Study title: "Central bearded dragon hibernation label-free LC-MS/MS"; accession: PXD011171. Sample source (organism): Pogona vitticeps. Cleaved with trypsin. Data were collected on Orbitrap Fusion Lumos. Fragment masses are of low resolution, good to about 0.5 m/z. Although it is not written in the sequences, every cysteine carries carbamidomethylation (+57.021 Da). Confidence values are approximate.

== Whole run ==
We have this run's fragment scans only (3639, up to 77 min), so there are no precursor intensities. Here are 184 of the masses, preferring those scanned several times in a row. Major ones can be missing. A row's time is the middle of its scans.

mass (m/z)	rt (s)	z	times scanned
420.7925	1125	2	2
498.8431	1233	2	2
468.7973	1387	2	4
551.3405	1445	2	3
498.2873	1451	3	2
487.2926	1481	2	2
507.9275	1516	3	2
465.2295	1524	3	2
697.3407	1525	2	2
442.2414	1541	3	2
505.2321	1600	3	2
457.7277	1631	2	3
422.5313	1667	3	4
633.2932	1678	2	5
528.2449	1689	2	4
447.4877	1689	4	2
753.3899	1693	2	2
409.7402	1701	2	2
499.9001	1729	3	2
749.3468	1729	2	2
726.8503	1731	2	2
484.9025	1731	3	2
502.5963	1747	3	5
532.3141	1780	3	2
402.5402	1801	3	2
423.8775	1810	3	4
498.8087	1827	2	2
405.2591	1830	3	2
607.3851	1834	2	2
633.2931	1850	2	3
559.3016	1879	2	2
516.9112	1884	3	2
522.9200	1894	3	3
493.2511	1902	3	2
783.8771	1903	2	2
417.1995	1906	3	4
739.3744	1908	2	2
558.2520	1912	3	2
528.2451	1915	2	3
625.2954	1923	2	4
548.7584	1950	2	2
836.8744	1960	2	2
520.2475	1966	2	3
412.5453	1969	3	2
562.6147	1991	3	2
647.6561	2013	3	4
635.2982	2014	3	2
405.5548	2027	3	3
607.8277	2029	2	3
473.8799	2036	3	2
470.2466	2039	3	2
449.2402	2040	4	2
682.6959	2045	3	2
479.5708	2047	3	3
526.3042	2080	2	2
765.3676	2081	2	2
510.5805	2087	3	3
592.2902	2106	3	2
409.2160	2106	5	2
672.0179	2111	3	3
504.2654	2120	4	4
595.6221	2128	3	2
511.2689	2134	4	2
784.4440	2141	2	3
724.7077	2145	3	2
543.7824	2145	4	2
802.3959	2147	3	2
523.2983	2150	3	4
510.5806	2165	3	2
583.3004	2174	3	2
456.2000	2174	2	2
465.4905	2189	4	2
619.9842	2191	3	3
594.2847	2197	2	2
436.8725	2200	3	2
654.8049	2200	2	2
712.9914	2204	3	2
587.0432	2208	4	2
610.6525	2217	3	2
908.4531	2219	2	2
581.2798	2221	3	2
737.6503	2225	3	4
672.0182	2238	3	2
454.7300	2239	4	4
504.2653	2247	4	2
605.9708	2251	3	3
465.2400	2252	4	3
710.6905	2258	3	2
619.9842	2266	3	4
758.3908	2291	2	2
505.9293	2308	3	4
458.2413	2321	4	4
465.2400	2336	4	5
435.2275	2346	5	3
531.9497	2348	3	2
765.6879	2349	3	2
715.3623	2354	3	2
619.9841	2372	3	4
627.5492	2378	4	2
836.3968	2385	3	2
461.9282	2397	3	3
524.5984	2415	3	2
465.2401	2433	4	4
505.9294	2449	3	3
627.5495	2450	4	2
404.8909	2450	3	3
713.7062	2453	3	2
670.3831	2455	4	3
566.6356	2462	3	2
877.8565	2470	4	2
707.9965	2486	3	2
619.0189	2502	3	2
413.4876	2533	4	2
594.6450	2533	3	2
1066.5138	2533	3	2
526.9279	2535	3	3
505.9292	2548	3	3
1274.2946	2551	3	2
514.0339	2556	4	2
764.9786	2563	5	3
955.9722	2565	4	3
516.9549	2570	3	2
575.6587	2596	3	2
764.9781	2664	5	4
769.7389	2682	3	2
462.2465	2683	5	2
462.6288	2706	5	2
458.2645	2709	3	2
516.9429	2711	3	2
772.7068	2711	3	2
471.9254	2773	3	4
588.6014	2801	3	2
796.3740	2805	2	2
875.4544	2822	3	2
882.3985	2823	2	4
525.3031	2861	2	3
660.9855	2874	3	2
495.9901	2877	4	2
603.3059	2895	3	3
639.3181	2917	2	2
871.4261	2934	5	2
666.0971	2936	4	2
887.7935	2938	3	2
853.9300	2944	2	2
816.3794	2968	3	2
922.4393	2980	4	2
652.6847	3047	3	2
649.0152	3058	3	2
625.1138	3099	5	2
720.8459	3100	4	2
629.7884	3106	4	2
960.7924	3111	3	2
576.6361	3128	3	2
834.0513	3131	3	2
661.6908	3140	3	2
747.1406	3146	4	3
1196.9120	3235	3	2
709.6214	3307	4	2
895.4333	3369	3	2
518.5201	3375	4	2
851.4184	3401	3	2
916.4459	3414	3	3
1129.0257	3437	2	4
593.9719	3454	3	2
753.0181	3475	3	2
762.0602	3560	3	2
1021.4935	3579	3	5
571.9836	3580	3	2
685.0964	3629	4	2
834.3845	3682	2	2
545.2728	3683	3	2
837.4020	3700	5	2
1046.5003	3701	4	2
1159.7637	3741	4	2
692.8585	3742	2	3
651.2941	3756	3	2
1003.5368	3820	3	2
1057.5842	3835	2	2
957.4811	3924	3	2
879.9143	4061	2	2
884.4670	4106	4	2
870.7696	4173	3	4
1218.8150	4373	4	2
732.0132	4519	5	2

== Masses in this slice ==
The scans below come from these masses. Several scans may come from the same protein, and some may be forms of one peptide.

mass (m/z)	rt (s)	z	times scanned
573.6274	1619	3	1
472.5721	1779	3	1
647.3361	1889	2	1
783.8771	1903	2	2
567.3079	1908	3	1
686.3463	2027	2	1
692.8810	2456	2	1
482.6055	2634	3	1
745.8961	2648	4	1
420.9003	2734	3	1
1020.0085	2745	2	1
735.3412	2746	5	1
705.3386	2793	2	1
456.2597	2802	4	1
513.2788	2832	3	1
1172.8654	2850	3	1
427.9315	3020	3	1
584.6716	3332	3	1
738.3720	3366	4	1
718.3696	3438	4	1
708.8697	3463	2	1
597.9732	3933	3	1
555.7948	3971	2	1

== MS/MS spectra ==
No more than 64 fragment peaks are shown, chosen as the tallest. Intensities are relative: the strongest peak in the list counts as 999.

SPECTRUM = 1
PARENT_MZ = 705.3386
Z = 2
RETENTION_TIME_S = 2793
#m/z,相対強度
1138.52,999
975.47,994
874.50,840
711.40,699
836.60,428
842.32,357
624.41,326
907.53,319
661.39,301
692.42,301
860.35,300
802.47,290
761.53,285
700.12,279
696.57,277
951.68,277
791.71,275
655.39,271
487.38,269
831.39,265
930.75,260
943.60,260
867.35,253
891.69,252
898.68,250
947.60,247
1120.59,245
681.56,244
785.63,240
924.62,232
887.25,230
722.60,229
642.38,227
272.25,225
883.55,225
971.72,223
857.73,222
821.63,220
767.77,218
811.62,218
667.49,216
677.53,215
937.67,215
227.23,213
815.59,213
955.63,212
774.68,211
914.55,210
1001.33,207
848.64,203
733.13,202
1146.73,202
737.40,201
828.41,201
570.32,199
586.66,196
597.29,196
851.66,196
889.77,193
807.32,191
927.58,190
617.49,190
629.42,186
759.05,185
Marked peaks:
* 1138.52 = y10
* 975.47 = y9
* 874.50 = y8
* 711.40 = y7
* 696.57 = p-H2O²⁺
* 1120.59 = y10-H2O or a11
* 272.25 = b3
* 914.55 = b9
Sequence: SAIYTYGSAAYSR
Match probability: 0.99

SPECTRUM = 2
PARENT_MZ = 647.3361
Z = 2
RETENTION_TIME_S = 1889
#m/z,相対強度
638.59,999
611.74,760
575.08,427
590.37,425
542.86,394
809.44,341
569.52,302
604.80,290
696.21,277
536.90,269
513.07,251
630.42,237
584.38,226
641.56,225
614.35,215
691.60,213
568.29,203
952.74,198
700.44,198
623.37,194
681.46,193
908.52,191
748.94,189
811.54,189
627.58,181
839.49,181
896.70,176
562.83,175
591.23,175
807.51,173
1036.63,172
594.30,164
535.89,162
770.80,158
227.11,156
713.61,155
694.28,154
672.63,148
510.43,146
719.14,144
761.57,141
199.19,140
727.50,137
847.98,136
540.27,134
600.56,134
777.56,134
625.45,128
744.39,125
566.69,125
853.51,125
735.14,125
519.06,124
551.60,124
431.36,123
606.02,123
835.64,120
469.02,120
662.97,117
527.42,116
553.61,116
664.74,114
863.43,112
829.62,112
Marked peaks:
* 638.59 = p-H2O²⁺
* 809.44 = y6
* 568.29 = y4
* 681.46 = y5
* 908.52 = y7
* 1036.63 = y8
* 519.06 = y8²⁺
* 431.36 = y3
* 863.43 = b7
Sequence: QEQVQLHQQR
Match probability: 0.99

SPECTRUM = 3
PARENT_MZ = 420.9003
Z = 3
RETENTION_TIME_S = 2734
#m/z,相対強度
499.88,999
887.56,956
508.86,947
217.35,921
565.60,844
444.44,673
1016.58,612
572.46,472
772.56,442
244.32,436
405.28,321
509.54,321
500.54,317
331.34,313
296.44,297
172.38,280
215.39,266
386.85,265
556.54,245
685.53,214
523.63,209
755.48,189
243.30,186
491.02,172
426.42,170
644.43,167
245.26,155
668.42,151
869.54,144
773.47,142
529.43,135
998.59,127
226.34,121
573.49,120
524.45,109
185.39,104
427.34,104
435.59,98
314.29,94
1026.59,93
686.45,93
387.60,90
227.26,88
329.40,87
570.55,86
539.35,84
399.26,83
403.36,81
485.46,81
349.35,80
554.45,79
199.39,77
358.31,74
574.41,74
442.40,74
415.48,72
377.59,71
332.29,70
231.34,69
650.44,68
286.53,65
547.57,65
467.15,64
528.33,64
Marked peaks:
* 887.56 = y8
* 508.86 = y9²⁺
* 217.35 = a2
* 565.60 = y10²⁺
* 444.44 = y4 or y8²⁺
* 1016.58 = y9
* 572.46 = y5
* 772.56 = y7
* 244.32 = y2
* 509.54 = b9²⁺
* 331.34 = y3
* 386.85 = y7²⁺
* 556.54 = y10-H2O²⁺
* 685.53 = y6
* 426.42 = y4-H2O
* 869.54 = y8-H2O
* 773.47 = y7 M+1
* 998.59 = y9-H2O
* 573.49 = y5 M+1
* 686.45 = y6 M+1
* 554.45 = y5-H2O
Sequence: MIEDSLKLSPK
Match probability: 0.99

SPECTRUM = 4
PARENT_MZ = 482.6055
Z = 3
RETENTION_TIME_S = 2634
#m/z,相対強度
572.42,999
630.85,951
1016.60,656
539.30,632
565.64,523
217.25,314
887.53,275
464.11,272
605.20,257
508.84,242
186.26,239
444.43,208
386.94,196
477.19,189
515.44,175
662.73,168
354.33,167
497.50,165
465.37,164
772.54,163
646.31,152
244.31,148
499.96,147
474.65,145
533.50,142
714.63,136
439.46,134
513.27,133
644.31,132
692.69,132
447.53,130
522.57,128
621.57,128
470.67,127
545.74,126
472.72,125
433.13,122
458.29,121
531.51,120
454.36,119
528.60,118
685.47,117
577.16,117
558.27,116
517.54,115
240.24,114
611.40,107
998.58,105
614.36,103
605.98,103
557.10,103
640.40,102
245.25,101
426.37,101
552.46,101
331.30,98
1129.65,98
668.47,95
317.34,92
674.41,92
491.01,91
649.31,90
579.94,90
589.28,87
Relative to scan 3, the neutral mass is about 185.12 Da heavier. Shared peaks include that scan's y5, y6, y7, y7²⁺, y8, y9, y9²⁺ and y10²⁺.
Marked peaks:
* 572.42 = y5
* 630.85 = y11²⁺
* 1016.60 = y9
* 565.64 = y10²⁺
* 887.53 = y8
* 508.84 = y9²⁺
* 186.26 = b2
* 444.43 = y8²⁺ or y4
* 386.94 = y7²⁺
* 772.54 = y7
* 244.31 = y2
* 685.47 = y6
* 558.27 = b10²⁺
* 331.30 = y3
* 1129.65 = y10
* 668.47 = y6-NH3
* 317.34 = b3
* 674.41 = b6
Sequence: GKMIEDSLKLSPK
Match probability: 0.99

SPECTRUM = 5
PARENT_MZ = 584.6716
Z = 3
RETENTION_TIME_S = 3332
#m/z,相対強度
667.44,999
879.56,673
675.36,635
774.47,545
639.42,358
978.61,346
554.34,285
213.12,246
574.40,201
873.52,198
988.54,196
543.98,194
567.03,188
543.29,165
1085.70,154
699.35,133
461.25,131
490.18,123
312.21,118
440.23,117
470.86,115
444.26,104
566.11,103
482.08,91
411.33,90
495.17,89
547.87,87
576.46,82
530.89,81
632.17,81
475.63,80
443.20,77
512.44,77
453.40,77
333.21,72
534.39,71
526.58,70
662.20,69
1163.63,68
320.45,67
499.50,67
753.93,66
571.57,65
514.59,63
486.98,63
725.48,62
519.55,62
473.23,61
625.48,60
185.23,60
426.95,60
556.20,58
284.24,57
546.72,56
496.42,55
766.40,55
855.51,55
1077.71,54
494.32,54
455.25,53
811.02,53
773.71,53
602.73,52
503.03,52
Marked peaks:
* 667.44 = b7
* 879.56 = b9
* 675.36 = y6
* 774.47 = y7
* 639.42 = a7
* 978.61 = b10
* 554.34 = b6
* 574.40 = y5
* 873.52 = y8
* 988.54 = y9
* 543.29 = y10²⁺
* 1085.70 = y10
* 461.25 = y4
* 490.18 = b10²⁺
* 440.23 = b4 or b9²⁺
* 444.26 = y4-NH3
* 495.17 = y9²⁺
* 443.20 = y4-H2O
* 333.21 = y3
* 534.39 = y10-H2O²⁺
* 753.93 = y15-H2O²⁺
* 855.51 = y8-H2O
* 1077.71 = b11
Sequence: ARVLGGLPDVVTIQEGK
Match probability: 0.99

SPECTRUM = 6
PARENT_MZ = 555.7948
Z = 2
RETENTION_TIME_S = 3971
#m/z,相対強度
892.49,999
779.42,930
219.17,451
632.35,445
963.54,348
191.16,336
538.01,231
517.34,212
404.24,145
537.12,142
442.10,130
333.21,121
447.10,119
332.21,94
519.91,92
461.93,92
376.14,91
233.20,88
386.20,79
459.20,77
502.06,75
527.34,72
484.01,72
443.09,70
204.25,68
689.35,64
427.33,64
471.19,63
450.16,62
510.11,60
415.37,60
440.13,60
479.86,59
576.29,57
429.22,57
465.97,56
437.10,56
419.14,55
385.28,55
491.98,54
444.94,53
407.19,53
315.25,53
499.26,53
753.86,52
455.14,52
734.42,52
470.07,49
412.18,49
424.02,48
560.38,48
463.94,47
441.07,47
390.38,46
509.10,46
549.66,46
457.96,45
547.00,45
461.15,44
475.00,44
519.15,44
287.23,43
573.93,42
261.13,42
Marked peaks:
* 892.49 = y8
* 779.42 = y7
* 219.17 = b2
* 632.35 = y6
* 963.54 = y9
* 191.16 = a2
* 517.34 = y5
* 404.24 = y4
* 333.21 = y3
* 447.10 = y8²⁺
* 332.21 = b3
* 386.20 = y4-H2O
* 204.25 = y2
* 689.35 = b6-H2O
* 576.29 = b5-H2O
* 499.26 = y5-H2O
Sequence: FALFDLAEGK
Match probability: 0.99

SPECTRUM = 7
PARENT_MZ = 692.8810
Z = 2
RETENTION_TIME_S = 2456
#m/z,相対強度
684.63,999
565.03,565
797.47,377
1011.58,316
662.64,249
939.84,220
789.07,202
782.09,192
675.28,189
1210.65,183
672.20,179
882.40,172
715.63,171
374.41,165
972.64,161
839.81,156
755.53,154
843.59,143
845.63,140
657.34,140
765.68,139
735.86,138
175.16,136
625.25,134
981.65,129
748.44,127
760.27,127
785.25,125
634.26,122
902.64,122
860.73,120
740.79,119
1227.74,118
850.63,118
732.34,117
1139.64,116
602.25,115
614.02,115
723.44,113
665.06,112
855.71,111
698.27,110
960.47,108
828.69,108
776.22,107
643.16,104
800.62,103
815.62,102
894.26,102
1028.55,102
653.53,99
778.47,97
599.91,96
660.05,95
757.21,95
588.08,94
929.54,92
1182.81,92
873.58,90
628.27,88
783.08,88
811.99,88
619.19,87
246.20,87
Marked peaks: none made
Sequence: none found

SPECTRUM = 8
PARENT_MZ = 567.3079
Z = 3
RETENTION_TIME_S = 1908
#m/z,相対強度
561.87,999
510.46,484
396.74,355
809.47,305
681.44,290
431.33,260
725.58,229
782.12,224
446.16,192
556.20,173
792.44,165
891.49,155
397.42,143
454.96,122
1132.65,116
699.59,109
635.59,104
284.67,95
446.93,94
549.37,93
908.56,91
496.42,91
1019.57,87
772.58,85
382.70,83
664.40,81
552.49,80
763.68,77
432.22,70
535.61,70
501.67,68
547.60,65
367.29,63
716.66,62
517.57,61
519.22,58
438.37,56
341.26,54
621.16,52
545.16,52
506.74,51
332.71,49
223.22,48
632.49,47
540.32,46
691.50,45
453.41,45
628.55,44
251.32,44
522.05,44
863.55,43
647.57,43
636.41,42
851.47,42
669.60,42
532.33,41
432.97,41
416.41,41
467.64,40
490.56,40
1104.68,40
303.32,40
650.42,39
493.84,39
Compared with scan 2, the neutral mass is about 406.24 Da heavier. Shared peaks include scan 2's y3, y5, y6 and y7.
Marked peaks:
* 510.46 = b8²⁺
* 396.74 = b6²⁺
* 809.47 = y6
* 681.44 = y5
* 431.33 = y3
* 725.58 = y11²⁺
* 782.12 = y12²⁺
* 792.44 = b6
* 891.49 = b7
* 454.96 = y7²⁺
* 1132.65 = b9
* 699.59 = b11²⁺
* 635.59 = b10²⁺
* 284.67 = y4²⁺
* 908.56 = y7
* 1019.57 = b8
* 664.40 = b5
* 763.68 = b12²⁺
* 432.22 = y3 M+1
* 341.26 = y5²⁺
* 223.22 = a2
* 251.32 = b2
* 647.57 = y10²⁺
* 303.32 = y2
Sequence: HIRQEQVQLHQQR
Match probability: 0.99

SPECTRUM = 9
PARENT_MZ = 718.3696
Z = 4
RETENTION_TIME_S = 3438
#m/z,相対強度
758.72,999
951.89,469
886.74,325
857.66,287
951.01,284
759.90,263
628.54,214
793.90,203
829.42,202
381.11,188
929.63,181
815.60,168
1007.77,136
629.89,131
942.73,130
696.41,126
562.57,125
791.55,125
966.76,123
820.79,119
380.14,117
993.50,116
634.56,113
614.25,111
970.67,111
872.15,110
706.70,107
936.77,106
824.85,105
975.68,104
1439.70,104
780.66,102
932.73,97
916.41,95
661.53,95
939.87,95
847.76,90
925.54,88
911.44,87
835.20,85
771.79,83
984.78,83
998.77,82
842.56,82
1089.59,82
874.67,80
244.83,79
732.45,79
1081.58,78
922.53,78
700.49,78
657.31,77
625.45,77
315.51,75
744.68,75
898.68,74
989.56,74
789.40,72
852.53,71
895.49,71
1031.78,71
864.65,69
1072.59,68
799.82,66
Marked peaks:
* 758.72 = y7
* 886.74 = b16²⁺
* 857.66 = y8
* 951.01 = b17²⁺
* 759.90 = y7 M+1
* 793.90 = b14²⁺
* 829.42 = b15²⁺ or y16-H2O²⁺
* 1007.77 = b18²⁺
* 562.57 = y5
* 820.79 = b15-H2O²⁺
* 380.14 = y7²⁺
* 970.67 = y9
* 1439.70 = b13
* 661.53 = y6
* 998.77 = b18-H2O²⁺
* 1081.58 = b9
Sequence: SYTKSKEAWDSGVFANEIVPVTVSQK
Match probability: 0.90

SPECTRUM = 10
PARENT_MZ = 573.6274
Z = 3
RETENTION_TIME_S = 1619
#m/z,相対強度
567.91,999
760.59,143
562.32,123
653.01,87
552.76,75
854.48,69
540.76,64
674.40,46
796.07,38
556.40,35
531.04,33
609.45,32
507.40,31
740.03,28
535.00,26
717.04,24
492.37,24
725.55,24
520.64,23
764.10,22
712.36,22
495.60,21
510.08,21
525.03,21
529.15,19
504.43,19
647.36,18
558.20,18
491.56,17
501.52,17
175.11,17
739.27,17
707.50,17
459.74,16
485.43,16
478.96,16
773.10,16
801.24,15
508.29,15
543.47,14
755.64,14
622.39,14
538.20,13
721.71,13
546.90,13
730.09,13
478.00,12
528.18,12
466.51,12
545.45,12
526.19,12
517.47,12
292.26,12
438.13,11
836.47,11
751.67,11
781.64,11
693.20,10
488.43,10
Marked peaks:
* 567.91 = p-H2O³⁺
* 760.59 = y13²⁺
* 653.01 = y11²⁺
* 540.76 = y9²⁺
* 796.07 = y14²⁺
* 609.45 = y10²⁺
* 507.40 = y13³⁺
* 717.04 = y12²⁺
* 492.37 = y8²⁺
* 712.36 = y6
Sequence: QASKSHPRDHSALER
Match probability: 0.99

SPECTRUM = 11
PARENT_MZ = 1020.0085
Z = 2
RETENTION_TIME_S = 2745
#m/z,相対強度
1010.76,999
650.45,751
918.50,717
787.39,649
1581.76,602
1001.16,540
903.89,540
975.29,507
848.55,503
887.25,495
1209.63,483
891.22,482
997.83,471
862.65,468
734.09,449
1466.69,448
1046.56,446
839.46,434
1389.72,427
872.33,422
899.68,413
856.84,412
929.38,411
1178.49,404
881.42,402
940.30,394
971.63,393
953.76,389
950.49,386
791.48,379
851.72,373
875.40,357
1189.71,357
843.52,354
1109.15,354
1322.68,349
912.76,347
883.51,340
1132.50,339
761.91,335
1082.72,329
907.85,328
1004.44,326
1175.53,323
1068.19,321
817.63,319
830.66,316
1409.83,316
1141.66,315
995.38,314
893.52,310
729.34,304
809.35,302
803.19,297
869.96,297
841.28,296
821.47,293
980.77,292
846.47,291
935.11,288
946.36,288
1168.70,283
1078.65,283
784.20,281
Marked peaks:
* 650.45 = y5
* 918.50 = y7
* 787.39 = y6
* 1581.76 = y13
* 1209.63 = y9
* 734.09 = y12²⁺
* 1466.69 = y12
* 1046.56 = y8
* 1389.72 = b13
* 791.48 = y13²⁺
* 1322.68 = y10
* 1409.83 = y11
* 841.28 = y14²⁺
Sequence: TTVGVDGSLYKMHPQYSR
Match probability: 0.99

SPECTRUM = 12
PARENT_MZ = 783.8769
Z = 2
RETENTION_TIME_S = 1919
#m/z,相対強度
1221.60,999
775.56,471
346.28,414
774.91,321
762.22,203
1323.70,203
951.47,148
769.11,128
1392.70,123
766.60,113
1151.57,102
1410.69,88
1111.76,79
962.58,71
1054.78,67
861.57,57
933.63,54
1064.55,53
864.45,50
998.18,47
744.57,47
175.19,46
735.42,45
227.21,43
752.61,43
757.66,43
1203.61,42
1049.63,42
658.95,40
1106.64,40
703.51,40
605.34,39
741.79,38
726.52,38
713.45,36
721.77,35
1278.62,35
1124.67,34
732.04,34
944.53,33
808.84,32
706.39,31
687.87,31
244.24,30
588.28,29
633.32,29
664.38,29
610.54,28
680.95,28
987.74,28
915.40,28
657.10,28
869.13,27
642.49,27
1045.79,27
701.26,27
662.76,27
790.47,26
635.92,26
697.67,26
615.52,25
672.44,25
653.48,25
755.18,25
Marked peaks:
* 1221.60 = b13
* 346.28 = y3
* 774.91 = p-H2O²⁺
* 1323.70 = y14
* 951.47 = y10
* 1392.70 = b15
* 1151.57 = y12
* 962.58 = b10
* 861.57 = b9
* 1064.55 = y11
* 864.45 = y9
* 175.19 = y1
* 227.21 = b2-NH3
* 1203.61 = b13-H2O
* 1049.63 = b11
* 1106.64 = b12
* 703.51 = b7
* 605.34 = y6
* 1278.62 = b14
* 944.53 = b10-H2O
* 706.39 = y7
* 244.24 = b2
* 790.47 = b8
Sequence: SRTASLSSATSGDGNR
Match probability: 0.99

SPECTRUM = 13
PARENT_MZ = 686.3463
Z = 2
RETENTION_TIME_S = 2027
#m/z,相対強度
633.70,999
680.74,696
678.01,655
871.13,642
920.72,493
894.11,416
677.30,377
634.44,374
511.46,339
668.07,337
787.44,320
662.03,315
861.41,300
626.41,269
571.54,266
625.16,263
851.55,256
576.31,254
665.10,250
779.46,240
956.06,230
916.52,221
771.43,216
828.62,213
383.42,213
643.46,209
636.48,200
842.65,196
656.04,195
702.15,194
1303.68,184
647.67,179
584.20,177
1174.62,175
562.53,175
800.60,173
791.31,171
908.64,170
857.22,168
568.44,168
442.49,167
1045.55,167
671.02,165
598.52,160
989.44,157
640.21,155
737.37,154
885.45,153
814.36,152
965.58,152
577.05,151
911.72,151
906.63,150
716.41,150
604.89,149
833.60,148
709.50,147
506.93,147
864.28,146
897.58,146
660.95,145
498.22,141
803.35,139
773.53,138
Marked peaks:
* 677.30 = p-H2O²⁺
* 511.46 = b4
* 861.41 = y9
* 851.55 = b8
* 383.42 = b3
* 568.44 = b5
* 989.44 = y10
* 965.58 = b9
* 833.60 = b8-H2O
Sequence: RLIKGPGENGEDS
Match probability: 0.99

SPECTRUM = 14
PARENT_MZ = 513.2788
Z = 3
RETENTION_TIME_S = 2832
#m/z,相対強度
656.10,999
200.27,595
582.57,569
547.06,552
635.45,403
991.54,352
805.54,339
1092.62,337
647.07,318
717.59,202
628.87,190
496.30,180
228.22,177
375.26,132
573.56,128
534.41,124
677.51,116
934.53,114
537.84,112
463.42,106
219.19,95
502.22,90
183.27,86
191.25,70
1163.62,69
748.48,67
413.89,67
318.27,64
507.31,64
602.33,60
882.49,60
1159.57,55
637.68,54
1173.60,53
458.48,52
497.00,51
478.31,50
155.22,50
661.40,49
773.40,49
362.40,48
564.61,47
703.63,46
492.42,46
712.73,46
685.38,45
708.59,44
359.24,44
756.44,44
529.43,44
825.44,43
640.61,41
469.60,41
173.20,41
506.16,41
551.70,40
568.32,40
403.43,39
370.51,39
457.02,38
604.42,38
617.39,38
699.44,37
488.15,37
Marked peaks:
* 656.10 = y13²⁺
* 200.27 = a2
* 582.57 = y12²⁺
* 547.06 = y11²⁺
* 635.45 = y6
* 991.54 = y10
* 805.54 = y8
* 1092.62 = y11
* 647.07 = y13-H2O²⁺
* 496.30 = y10²⁺
* 228.22 = b2
* 375.26 = b3
* 573.56 = y12-H2O²⁺
* 534.41 = y5
* 934.53 = y9
* 537.84 = y11-H2O²⁺
* 463.42 = y4
* 1163.62 = y12
* 748.48 = y7
* 318.27 = y6²⁺
* 1159.57 = b12-NH3
* 773.40 = b8-NH3
* 362.40 = y3
* 403.43 = y8²⁺
* 604.42 = b6
* 617.39 = y6-H2O
Sequence: NLFATGEGITATSKK
Match probability: 0.99

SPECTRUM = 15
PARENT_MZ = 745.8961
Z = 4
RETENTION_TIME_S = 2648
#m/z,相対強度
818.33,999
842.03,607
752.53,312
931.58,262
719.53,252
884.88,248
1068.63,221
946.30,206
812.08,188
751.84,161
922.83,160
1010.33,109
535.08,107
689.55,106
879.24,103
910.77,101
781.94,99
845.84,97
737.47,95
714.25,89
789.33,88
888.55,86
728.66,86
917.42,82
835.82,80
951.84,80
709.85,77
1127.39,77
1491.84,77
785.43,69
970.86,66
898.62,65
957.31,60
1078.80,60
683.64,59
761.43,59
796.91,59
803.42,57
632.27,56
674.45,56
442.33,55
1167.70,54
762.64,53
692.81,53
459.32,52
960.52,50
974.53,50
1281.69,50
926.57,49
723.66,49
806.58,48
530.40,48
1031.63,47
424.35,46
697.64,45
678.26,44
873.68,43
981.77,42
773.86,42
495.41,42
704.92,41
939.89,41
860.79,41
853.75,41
Marked peaks:
* 818.33 = y7
* 931.58 = y8
* 719.53 = y19³⁺
* 884.88 = y24³⁺
* 1068.63 = y9
* 946.30 = y17²⁺
* 751.84 = y20³⁺
* 922.83 = y25³⁺
* 1010.33 = y18²⁺
* 535.08 = y9²⁺
* 689.55 = y6
* 910.77 = y16²⁺
* 781.94 = y14²⁺
* 845.84 = y15²⁺
* 951.84 = y26³⁺
* 709.85 = b14²⁺
* 1127.39 = y20²⁺
* 1491.84 = y13
* 957.31 = b19²⁺
* 1078.80 = y19²⁺
* 1167.70 = y10
* 459.32 = b5
* 1281.69 = y11
* 530.40 = b6
Sequence: AGSNEAPTPHKAEKAPLNVHLESIQVSR
Match probability: 0.99

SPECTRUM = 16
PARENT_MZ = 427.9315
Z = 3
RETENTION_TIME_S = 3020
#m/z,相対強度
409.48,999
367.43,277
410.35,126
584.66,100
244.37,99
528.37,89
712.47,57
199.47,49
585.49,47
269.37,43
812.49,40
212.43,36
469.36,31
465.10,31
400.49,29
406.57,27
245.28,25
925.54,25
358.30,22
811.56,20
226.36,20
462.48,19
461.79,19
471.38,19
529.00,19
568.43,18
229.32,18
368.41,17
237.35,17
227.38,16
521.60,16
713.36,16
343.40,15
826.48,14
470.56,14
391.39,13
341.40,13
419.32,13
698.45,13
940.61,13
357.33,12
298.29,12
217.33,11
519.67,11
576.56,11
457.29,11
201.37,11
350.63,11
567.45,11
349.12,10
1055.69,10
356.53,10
Marked peaks:
* 584.66 = y5 or y10²⁺
* 244.37 = y2
* 528.37 = y9²⁺
* 712.47 = y6
* 226.36 = y2-H2O
* 713.36 = y6 M+1
Sequence: ILDEVKLQVPK
Match probability: 0.99

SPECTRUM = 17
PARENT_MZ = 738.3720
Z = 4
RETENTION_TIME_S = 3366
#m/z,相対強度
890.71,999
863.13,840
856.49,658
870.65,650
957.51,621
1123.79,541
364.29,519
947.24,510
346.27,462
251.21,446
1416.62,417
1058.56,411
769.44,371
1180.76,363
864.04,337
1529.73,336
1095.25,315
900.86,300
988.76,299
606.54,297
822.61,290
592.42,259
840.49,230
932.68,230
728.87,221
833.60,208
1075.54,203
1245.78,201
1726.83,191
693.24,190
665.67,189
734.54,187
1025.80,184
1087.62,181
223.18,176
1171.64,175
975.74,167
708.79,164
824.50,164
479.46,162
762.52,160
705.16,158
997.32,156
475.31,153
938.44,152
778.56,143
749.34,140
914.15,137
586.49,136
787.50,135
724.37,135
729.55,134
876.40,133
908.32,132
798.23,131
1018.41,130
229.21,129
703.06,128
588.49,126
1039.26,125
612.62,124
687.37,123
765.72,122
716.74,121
Marked peaks:
* 890.71 = b16²⁺
* 863.13 = y23³⁺
* 856.49 = y7
* 957.51 = y8
* 1123.79 = y20²⁺
* 364.29 = b3
* 947.24 = b17²⁺
* 346.27 = y3
* 251.21 = b2
* 1058.56 = y9
* 769.44 = y6
* 1095.25 = y19²⁺
* 900.86 = y24³⁺
* 988.76 = b18-H2O²⁺ or y17-NH3²⁺
* 592.42 = b5
* 932.68 = y16²⁺
* 1245.78 = y22²⁺
* 1726.83 = y15
* 1087.62 = b10
* 223.18 = a2
* 1171.64 = y10
* 479.46 = y8²⁺
* 762.52 = b7
* 997.32 = y17²⁺ or b18²⁺
* 475.31 = y4
* 586.49 = y10²⁺
* 787.50 = y21³⁺
* 1039.26 = b19-H2O²⁺
* 687.37 = b6-H2O
* 765.72 = y13²⁺
Sequence: HLIPMIGPVEHPVDEDLTTSYMEKAK
Match probability: 0.99

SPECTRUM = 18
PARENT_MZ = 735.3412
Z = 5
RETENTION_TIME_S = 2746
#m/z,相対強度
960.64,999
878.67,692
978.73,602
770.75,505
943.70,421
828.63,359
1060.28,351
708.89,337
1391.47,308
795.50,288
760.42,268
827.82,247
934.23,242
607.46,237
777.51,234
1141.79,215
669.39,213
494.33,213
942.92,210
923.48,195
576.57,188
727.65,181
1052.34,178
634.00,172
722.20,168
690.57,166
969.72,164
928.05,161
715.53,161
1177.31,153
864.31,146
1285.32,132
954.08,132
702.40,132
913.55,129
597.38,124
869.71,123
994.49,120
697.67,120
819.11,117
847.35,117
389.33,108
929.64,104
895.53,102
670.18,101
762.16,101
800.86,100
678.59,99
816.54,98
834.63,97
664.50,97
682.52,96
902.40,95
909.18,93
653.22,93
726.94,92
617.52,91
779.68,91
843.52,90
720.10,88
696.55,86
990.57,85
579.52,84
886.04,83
Marked peaks:
* 878.67 = y15²⁺
* 978.73 = y17²⁺
* 770.75 = y13²⁺
* 1060.28 = y18²⁺
* 1391.47 = y24²⁺
* 795.50 = b7
* 607.46 = b5
* 777.51 = b7-H2O
* 1141.79 = y19²⁺ or y30³⁺
* 669.39 = y11²⁺
* 494.33 = b4
* 942.92 = y16²⁺
* 576.57 = y9²⁺
* 634.00 = y10²⁺
* 928.05 = y24³⁺
* 1177.31 = y20²⁺
* 1285.32 = y22²⁺
* 726.94 = y12²⁺
* 696.55 = b13²⁺
Sequence: HLENITSPPDSEAYYAETDSDADNIAQEKHRR
Match probability: 0.99

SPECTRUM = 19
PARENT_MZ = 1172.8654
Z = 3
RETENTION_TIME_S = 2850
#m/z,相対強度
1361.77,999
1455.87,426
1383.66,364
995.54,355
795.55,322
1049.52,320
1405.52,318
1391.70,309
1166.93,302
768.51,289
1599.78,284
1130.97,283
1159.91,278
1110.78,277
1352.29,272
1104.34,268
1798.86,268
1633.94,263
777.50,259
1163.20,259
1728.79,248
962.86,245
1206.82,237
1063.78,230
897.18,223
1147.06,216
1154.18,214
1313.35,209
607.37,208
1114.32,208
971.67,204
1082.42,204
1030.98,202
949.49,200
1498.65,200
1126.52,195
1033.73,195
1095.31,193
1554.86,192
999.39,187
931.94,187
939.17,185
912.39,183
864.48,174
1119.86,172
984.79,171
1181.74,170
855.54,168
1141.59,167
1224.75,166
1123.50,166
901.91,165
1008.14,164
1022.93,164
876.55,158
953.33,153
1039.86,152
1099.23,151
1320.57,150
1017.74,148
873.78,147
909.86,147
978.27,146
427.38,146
Against scan 18, this peptide measures about 156.10 Da lighter. Shared peaks include that scan's b5 and b7. Shifted by that mass, divided by the ion's charge: that scan's y20²⁺ to 1099.23 (y19²⁺ here), y24²⁺ to 1313.35 (y23²⁺ here).
Marked peaks:
* 1361.77 = y24²⁺
* 1455.87 = y26²⁺
* 1383.66 = y12
* 995.54 = y8
* 795.55 = b7
* 1405.52 = y25²⁺
* 1391.70 = b13
* 1166.93 = p-H2O³⁺
* 768.51 = y6
* 1599.78 = y14
* 1633.94 = y29²⁺
* 777.50 = b7-H2O
* 1728.79 = y15
* 1063.78 = y18²⁺
* 1313.35 = y23²⁺
* 607.37 = b5
* 1498.65 = y13
* 1554.86 = b14
* 864.48 = y7-NH3 or a8
* 1181.74 = y10
* 1099.23 = y19²⁺
* 1320.57 = b12
Sequence: HLENITSPPDSEAYYAETDSDADNIAQEKHR
Match probability: 0.99

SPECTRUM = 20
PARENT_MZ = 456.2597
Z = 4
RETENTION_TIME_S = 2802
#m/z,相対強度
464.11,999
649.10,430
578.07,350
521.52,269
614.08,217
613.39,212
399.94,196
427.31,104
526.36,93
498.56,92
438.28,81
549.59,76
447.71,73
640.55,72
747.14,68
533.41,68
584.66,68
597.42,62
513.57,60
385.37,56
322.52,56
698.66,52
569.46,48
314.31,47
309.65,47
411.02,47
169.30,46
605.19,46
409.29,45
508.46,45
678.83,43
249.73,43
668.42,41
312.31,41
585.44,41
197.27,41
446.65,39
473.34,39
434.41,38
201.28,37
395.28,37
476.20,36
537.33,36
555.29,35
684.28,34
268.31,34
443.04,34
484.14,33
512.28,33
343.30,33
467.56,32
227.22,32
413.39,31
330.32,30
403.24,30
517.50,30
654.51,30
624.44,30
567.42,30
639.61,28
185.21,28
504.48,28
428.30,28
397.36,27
Marked peaks:
* 464.11 = y8²⁺
* 649.10 = y12²⁺
* 578.07 = y10²⁺
* 521.52 = y9²⁺
* 613.39 = y11²⁺
* 427.31 = b4
* 526.36 = b5
* 498.56 = y14³⁺
* 597.42 = b6
* 201.28 = b2
* 330.32 = b3
* 428.30 = b4 M+1
Sequence: ISEPVAALDPADRARLK
Match probability: 0.99

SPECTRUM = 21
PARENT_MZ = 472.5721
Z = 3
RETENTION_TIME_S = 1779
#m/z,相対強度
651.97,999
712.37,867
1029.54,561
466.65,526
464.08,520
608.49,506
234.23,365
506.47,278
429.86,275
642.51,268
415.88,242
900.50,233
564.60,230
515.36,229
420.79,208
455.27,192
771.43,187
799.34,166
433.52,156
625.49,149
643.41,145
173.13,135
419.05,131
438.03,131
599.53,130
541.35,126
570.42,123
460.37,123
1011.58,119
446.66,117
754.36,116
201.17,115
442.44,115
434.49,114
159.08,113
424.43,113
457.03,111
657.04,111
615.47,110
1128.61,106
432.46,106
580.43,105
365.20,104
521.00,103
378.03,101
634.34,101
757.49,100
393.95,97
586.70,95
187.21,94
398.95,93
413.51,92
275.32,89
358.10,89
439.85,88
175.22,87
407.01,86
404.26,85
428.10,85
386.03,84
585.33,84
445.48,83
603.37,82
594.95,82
Marked peaks:
* 651.97 = y11²⁺
* 1029.54 = y8
* 466.65 = p-H2O³⁺
* 608.49 = y10²⁺
* 642.51 = y5
* 900.50 = y7
* 515.36 = y8²⁺
* 771.43 = y6
* 643.41 = y5 M+1
* 173.13 = a2
* 541.35 = y4
* 201.17 = b2
* 1128.61 = y9
* 275.32 = y2
* 404.26 = y3
Sequence: ISSVEEETHEKK
Match probability: 0.99

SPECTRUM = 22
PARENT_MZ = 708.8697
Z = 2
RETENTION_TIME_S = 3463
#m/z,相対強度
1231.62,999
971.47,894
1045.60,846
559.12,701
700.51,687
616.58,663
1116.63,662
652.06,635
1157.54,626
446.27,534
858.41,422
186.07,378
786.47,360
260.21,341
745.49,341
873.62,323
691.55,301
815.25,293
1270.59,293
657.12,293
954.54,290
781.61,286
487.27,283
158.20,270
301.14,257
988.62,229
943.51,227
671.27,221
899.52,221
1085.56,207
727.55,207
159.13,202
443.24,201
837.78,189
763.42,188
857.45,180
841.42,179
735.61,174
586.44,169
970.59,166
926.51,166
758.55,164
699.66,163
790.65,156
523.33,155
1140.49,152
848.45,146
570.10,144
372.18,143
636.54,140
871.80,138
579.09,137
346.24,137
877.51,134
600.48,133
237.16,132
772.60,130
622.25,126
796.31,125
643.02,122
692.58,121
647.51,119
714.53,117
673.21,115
Marked peaks: none made
Sequence: unassigned

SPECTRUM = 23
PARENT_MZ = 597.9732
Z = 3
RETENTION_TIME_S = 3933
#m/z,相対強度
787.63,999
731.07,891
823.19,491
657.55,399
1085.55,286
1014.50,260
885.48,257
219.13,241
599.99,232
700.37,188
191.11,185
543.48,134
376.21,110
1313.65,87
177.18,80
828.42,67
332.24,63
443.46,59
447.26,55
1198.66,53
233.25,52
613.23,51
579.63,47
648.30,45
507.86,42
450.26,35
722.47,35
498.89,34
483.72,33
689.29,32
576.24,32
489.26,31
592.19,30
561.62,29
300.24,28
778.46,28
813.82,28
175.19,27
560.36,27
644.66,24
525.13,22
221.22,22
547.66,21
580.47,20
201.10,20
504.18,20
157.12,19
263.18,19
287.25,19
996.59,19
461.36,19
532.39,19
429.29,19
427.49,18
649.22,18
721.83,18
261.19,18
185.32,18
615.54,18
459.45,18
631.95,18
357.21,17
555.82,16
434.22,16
Against scan 6, this peptide measures about 681.32 Da heavier. Shared peaks include scan 6's b2 and b3. Moved by the same mass: that scan's y2 to 885.48 (y7 here), y3 to 1014.50 (y8 here), y4 to 1085.55 (y9 here), y5 to 1198.66 (y10 here), y6 to 1313.65 (y11 here).
Marked peaks:
* 787.63 = y13²⁺
* 731.07 = y12²⁺
* 823.19 = y14²⁺
* 657.55 = y11²⁺
* 1085.55 = y9
* 1014.50 = y8
* 885.48 = y7
* 219.13 = b2
* 599.99 = y10²⁺
* 700.37 = y5
* 191.11 = a2
* 543.48 = y9²⁺
* 1313.65 = y11
* 828.42 = y6
* 332.24 = b3
* 443.46 = y7²⁺
* 1198.66 = y10
* 613.23 = y4
* 648.30 = y11-H2O²⁺
* 507.86 = y8²⁺
* 450.26 = y3
* 498.89 = y8-H2O²⁺
* 689.29 = b6-H2O
* 576.24 = b5-H2O
* 592.19 = p-H2O³⁺
* 778.46 = b7
* 175.19 = y1
* 201.10 = b2-H2O
Sequence: FALFDLAEGKSYQFR
Match probability: 0.99

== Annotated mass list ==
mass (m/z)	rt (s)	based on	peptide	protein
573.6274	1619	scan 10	QASKSHPRDHSALER	MYOM1
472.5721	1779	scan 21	ISSVEEETHEKK	MYOM1
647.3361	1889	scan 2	QEQVQLHQQR	DMD
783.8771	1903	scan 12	SRTASLSSATSGDGNR	NDRG2
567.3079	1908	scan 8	HIRQEQVQLHQQR	DMD
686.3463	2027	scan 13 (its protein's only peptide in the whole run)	RLIKGPGENGEDS	TWF2 (rests on one peptide)
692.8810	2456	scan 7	no label	-
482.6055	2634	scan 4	GKMIEDSLKLSPK	MYOM1
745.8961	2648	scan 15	AGSNEAPTPHKAEKAPLNVHLESIQVSR	SYNPO2L
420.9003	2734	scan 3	MIEDSLKLSPK	MYOM1
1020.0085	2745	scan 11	TTVGVDGSLYKMHPQYSR	hexokinase (A0A6J0UWE8)
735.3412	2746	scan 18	HLENITSPPDSEAYYAETDSDADNIAQEKHRR	SYNPO2L
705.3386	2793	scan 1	SAIYTYGSAAYSR	MYOM1
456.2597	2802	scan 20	ISEPVAALDPADRARLK	MYOM1
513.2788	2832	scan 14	NLFATGEGITATSKK	MYOM1
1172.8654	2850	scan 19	HLENITSPPDSEAYYAETDSDADNIAQEKHR	SYNPO2L
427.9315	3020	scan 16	ILDEVKLQVPK	DMD
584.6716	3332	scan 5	ARVLGGLPDVVTIQEGK	MYOM1
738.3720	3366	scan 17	HLIPMIGPVEHPVDEDLTTSYMEKAK	SYNPO2L
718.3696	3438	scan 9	SYTKSKEAWDSGVFANEIVPVTVSQK	ACAT1
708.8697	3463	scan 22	no label	-
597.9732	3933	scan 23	FALFDLAEGKSYQFR	MYOM1
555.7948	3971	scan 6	FALFDLAEGK	MYOM1

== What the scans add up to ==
- Scans 1, 3, 4, 5, 6, 10, 14, 20, 21 and 23: 10 peptides of Myomesin-1 isoform X1 (MYOM1, A0ABM5GB75). These scans cover residues 37-49, 122-134, 188-214, 574-590, 673-687, 896-910 and 1558-1574 of its 1745 residues.
- Scans 2, 8 and 16: 3 peptides of Dystrophin (DMD, A0ABM5FY71). These scans cover residues 282-294 and 1501-1511 of its 3718 residues.
- Scans 15, 17, 18 and 19: 4 peptides of Synaptopodin 2-like protein (SYNPO2L, A0A6J0TH30). These scans cover residues 148-179, 279-304 and 473-500 of its 1073 residues.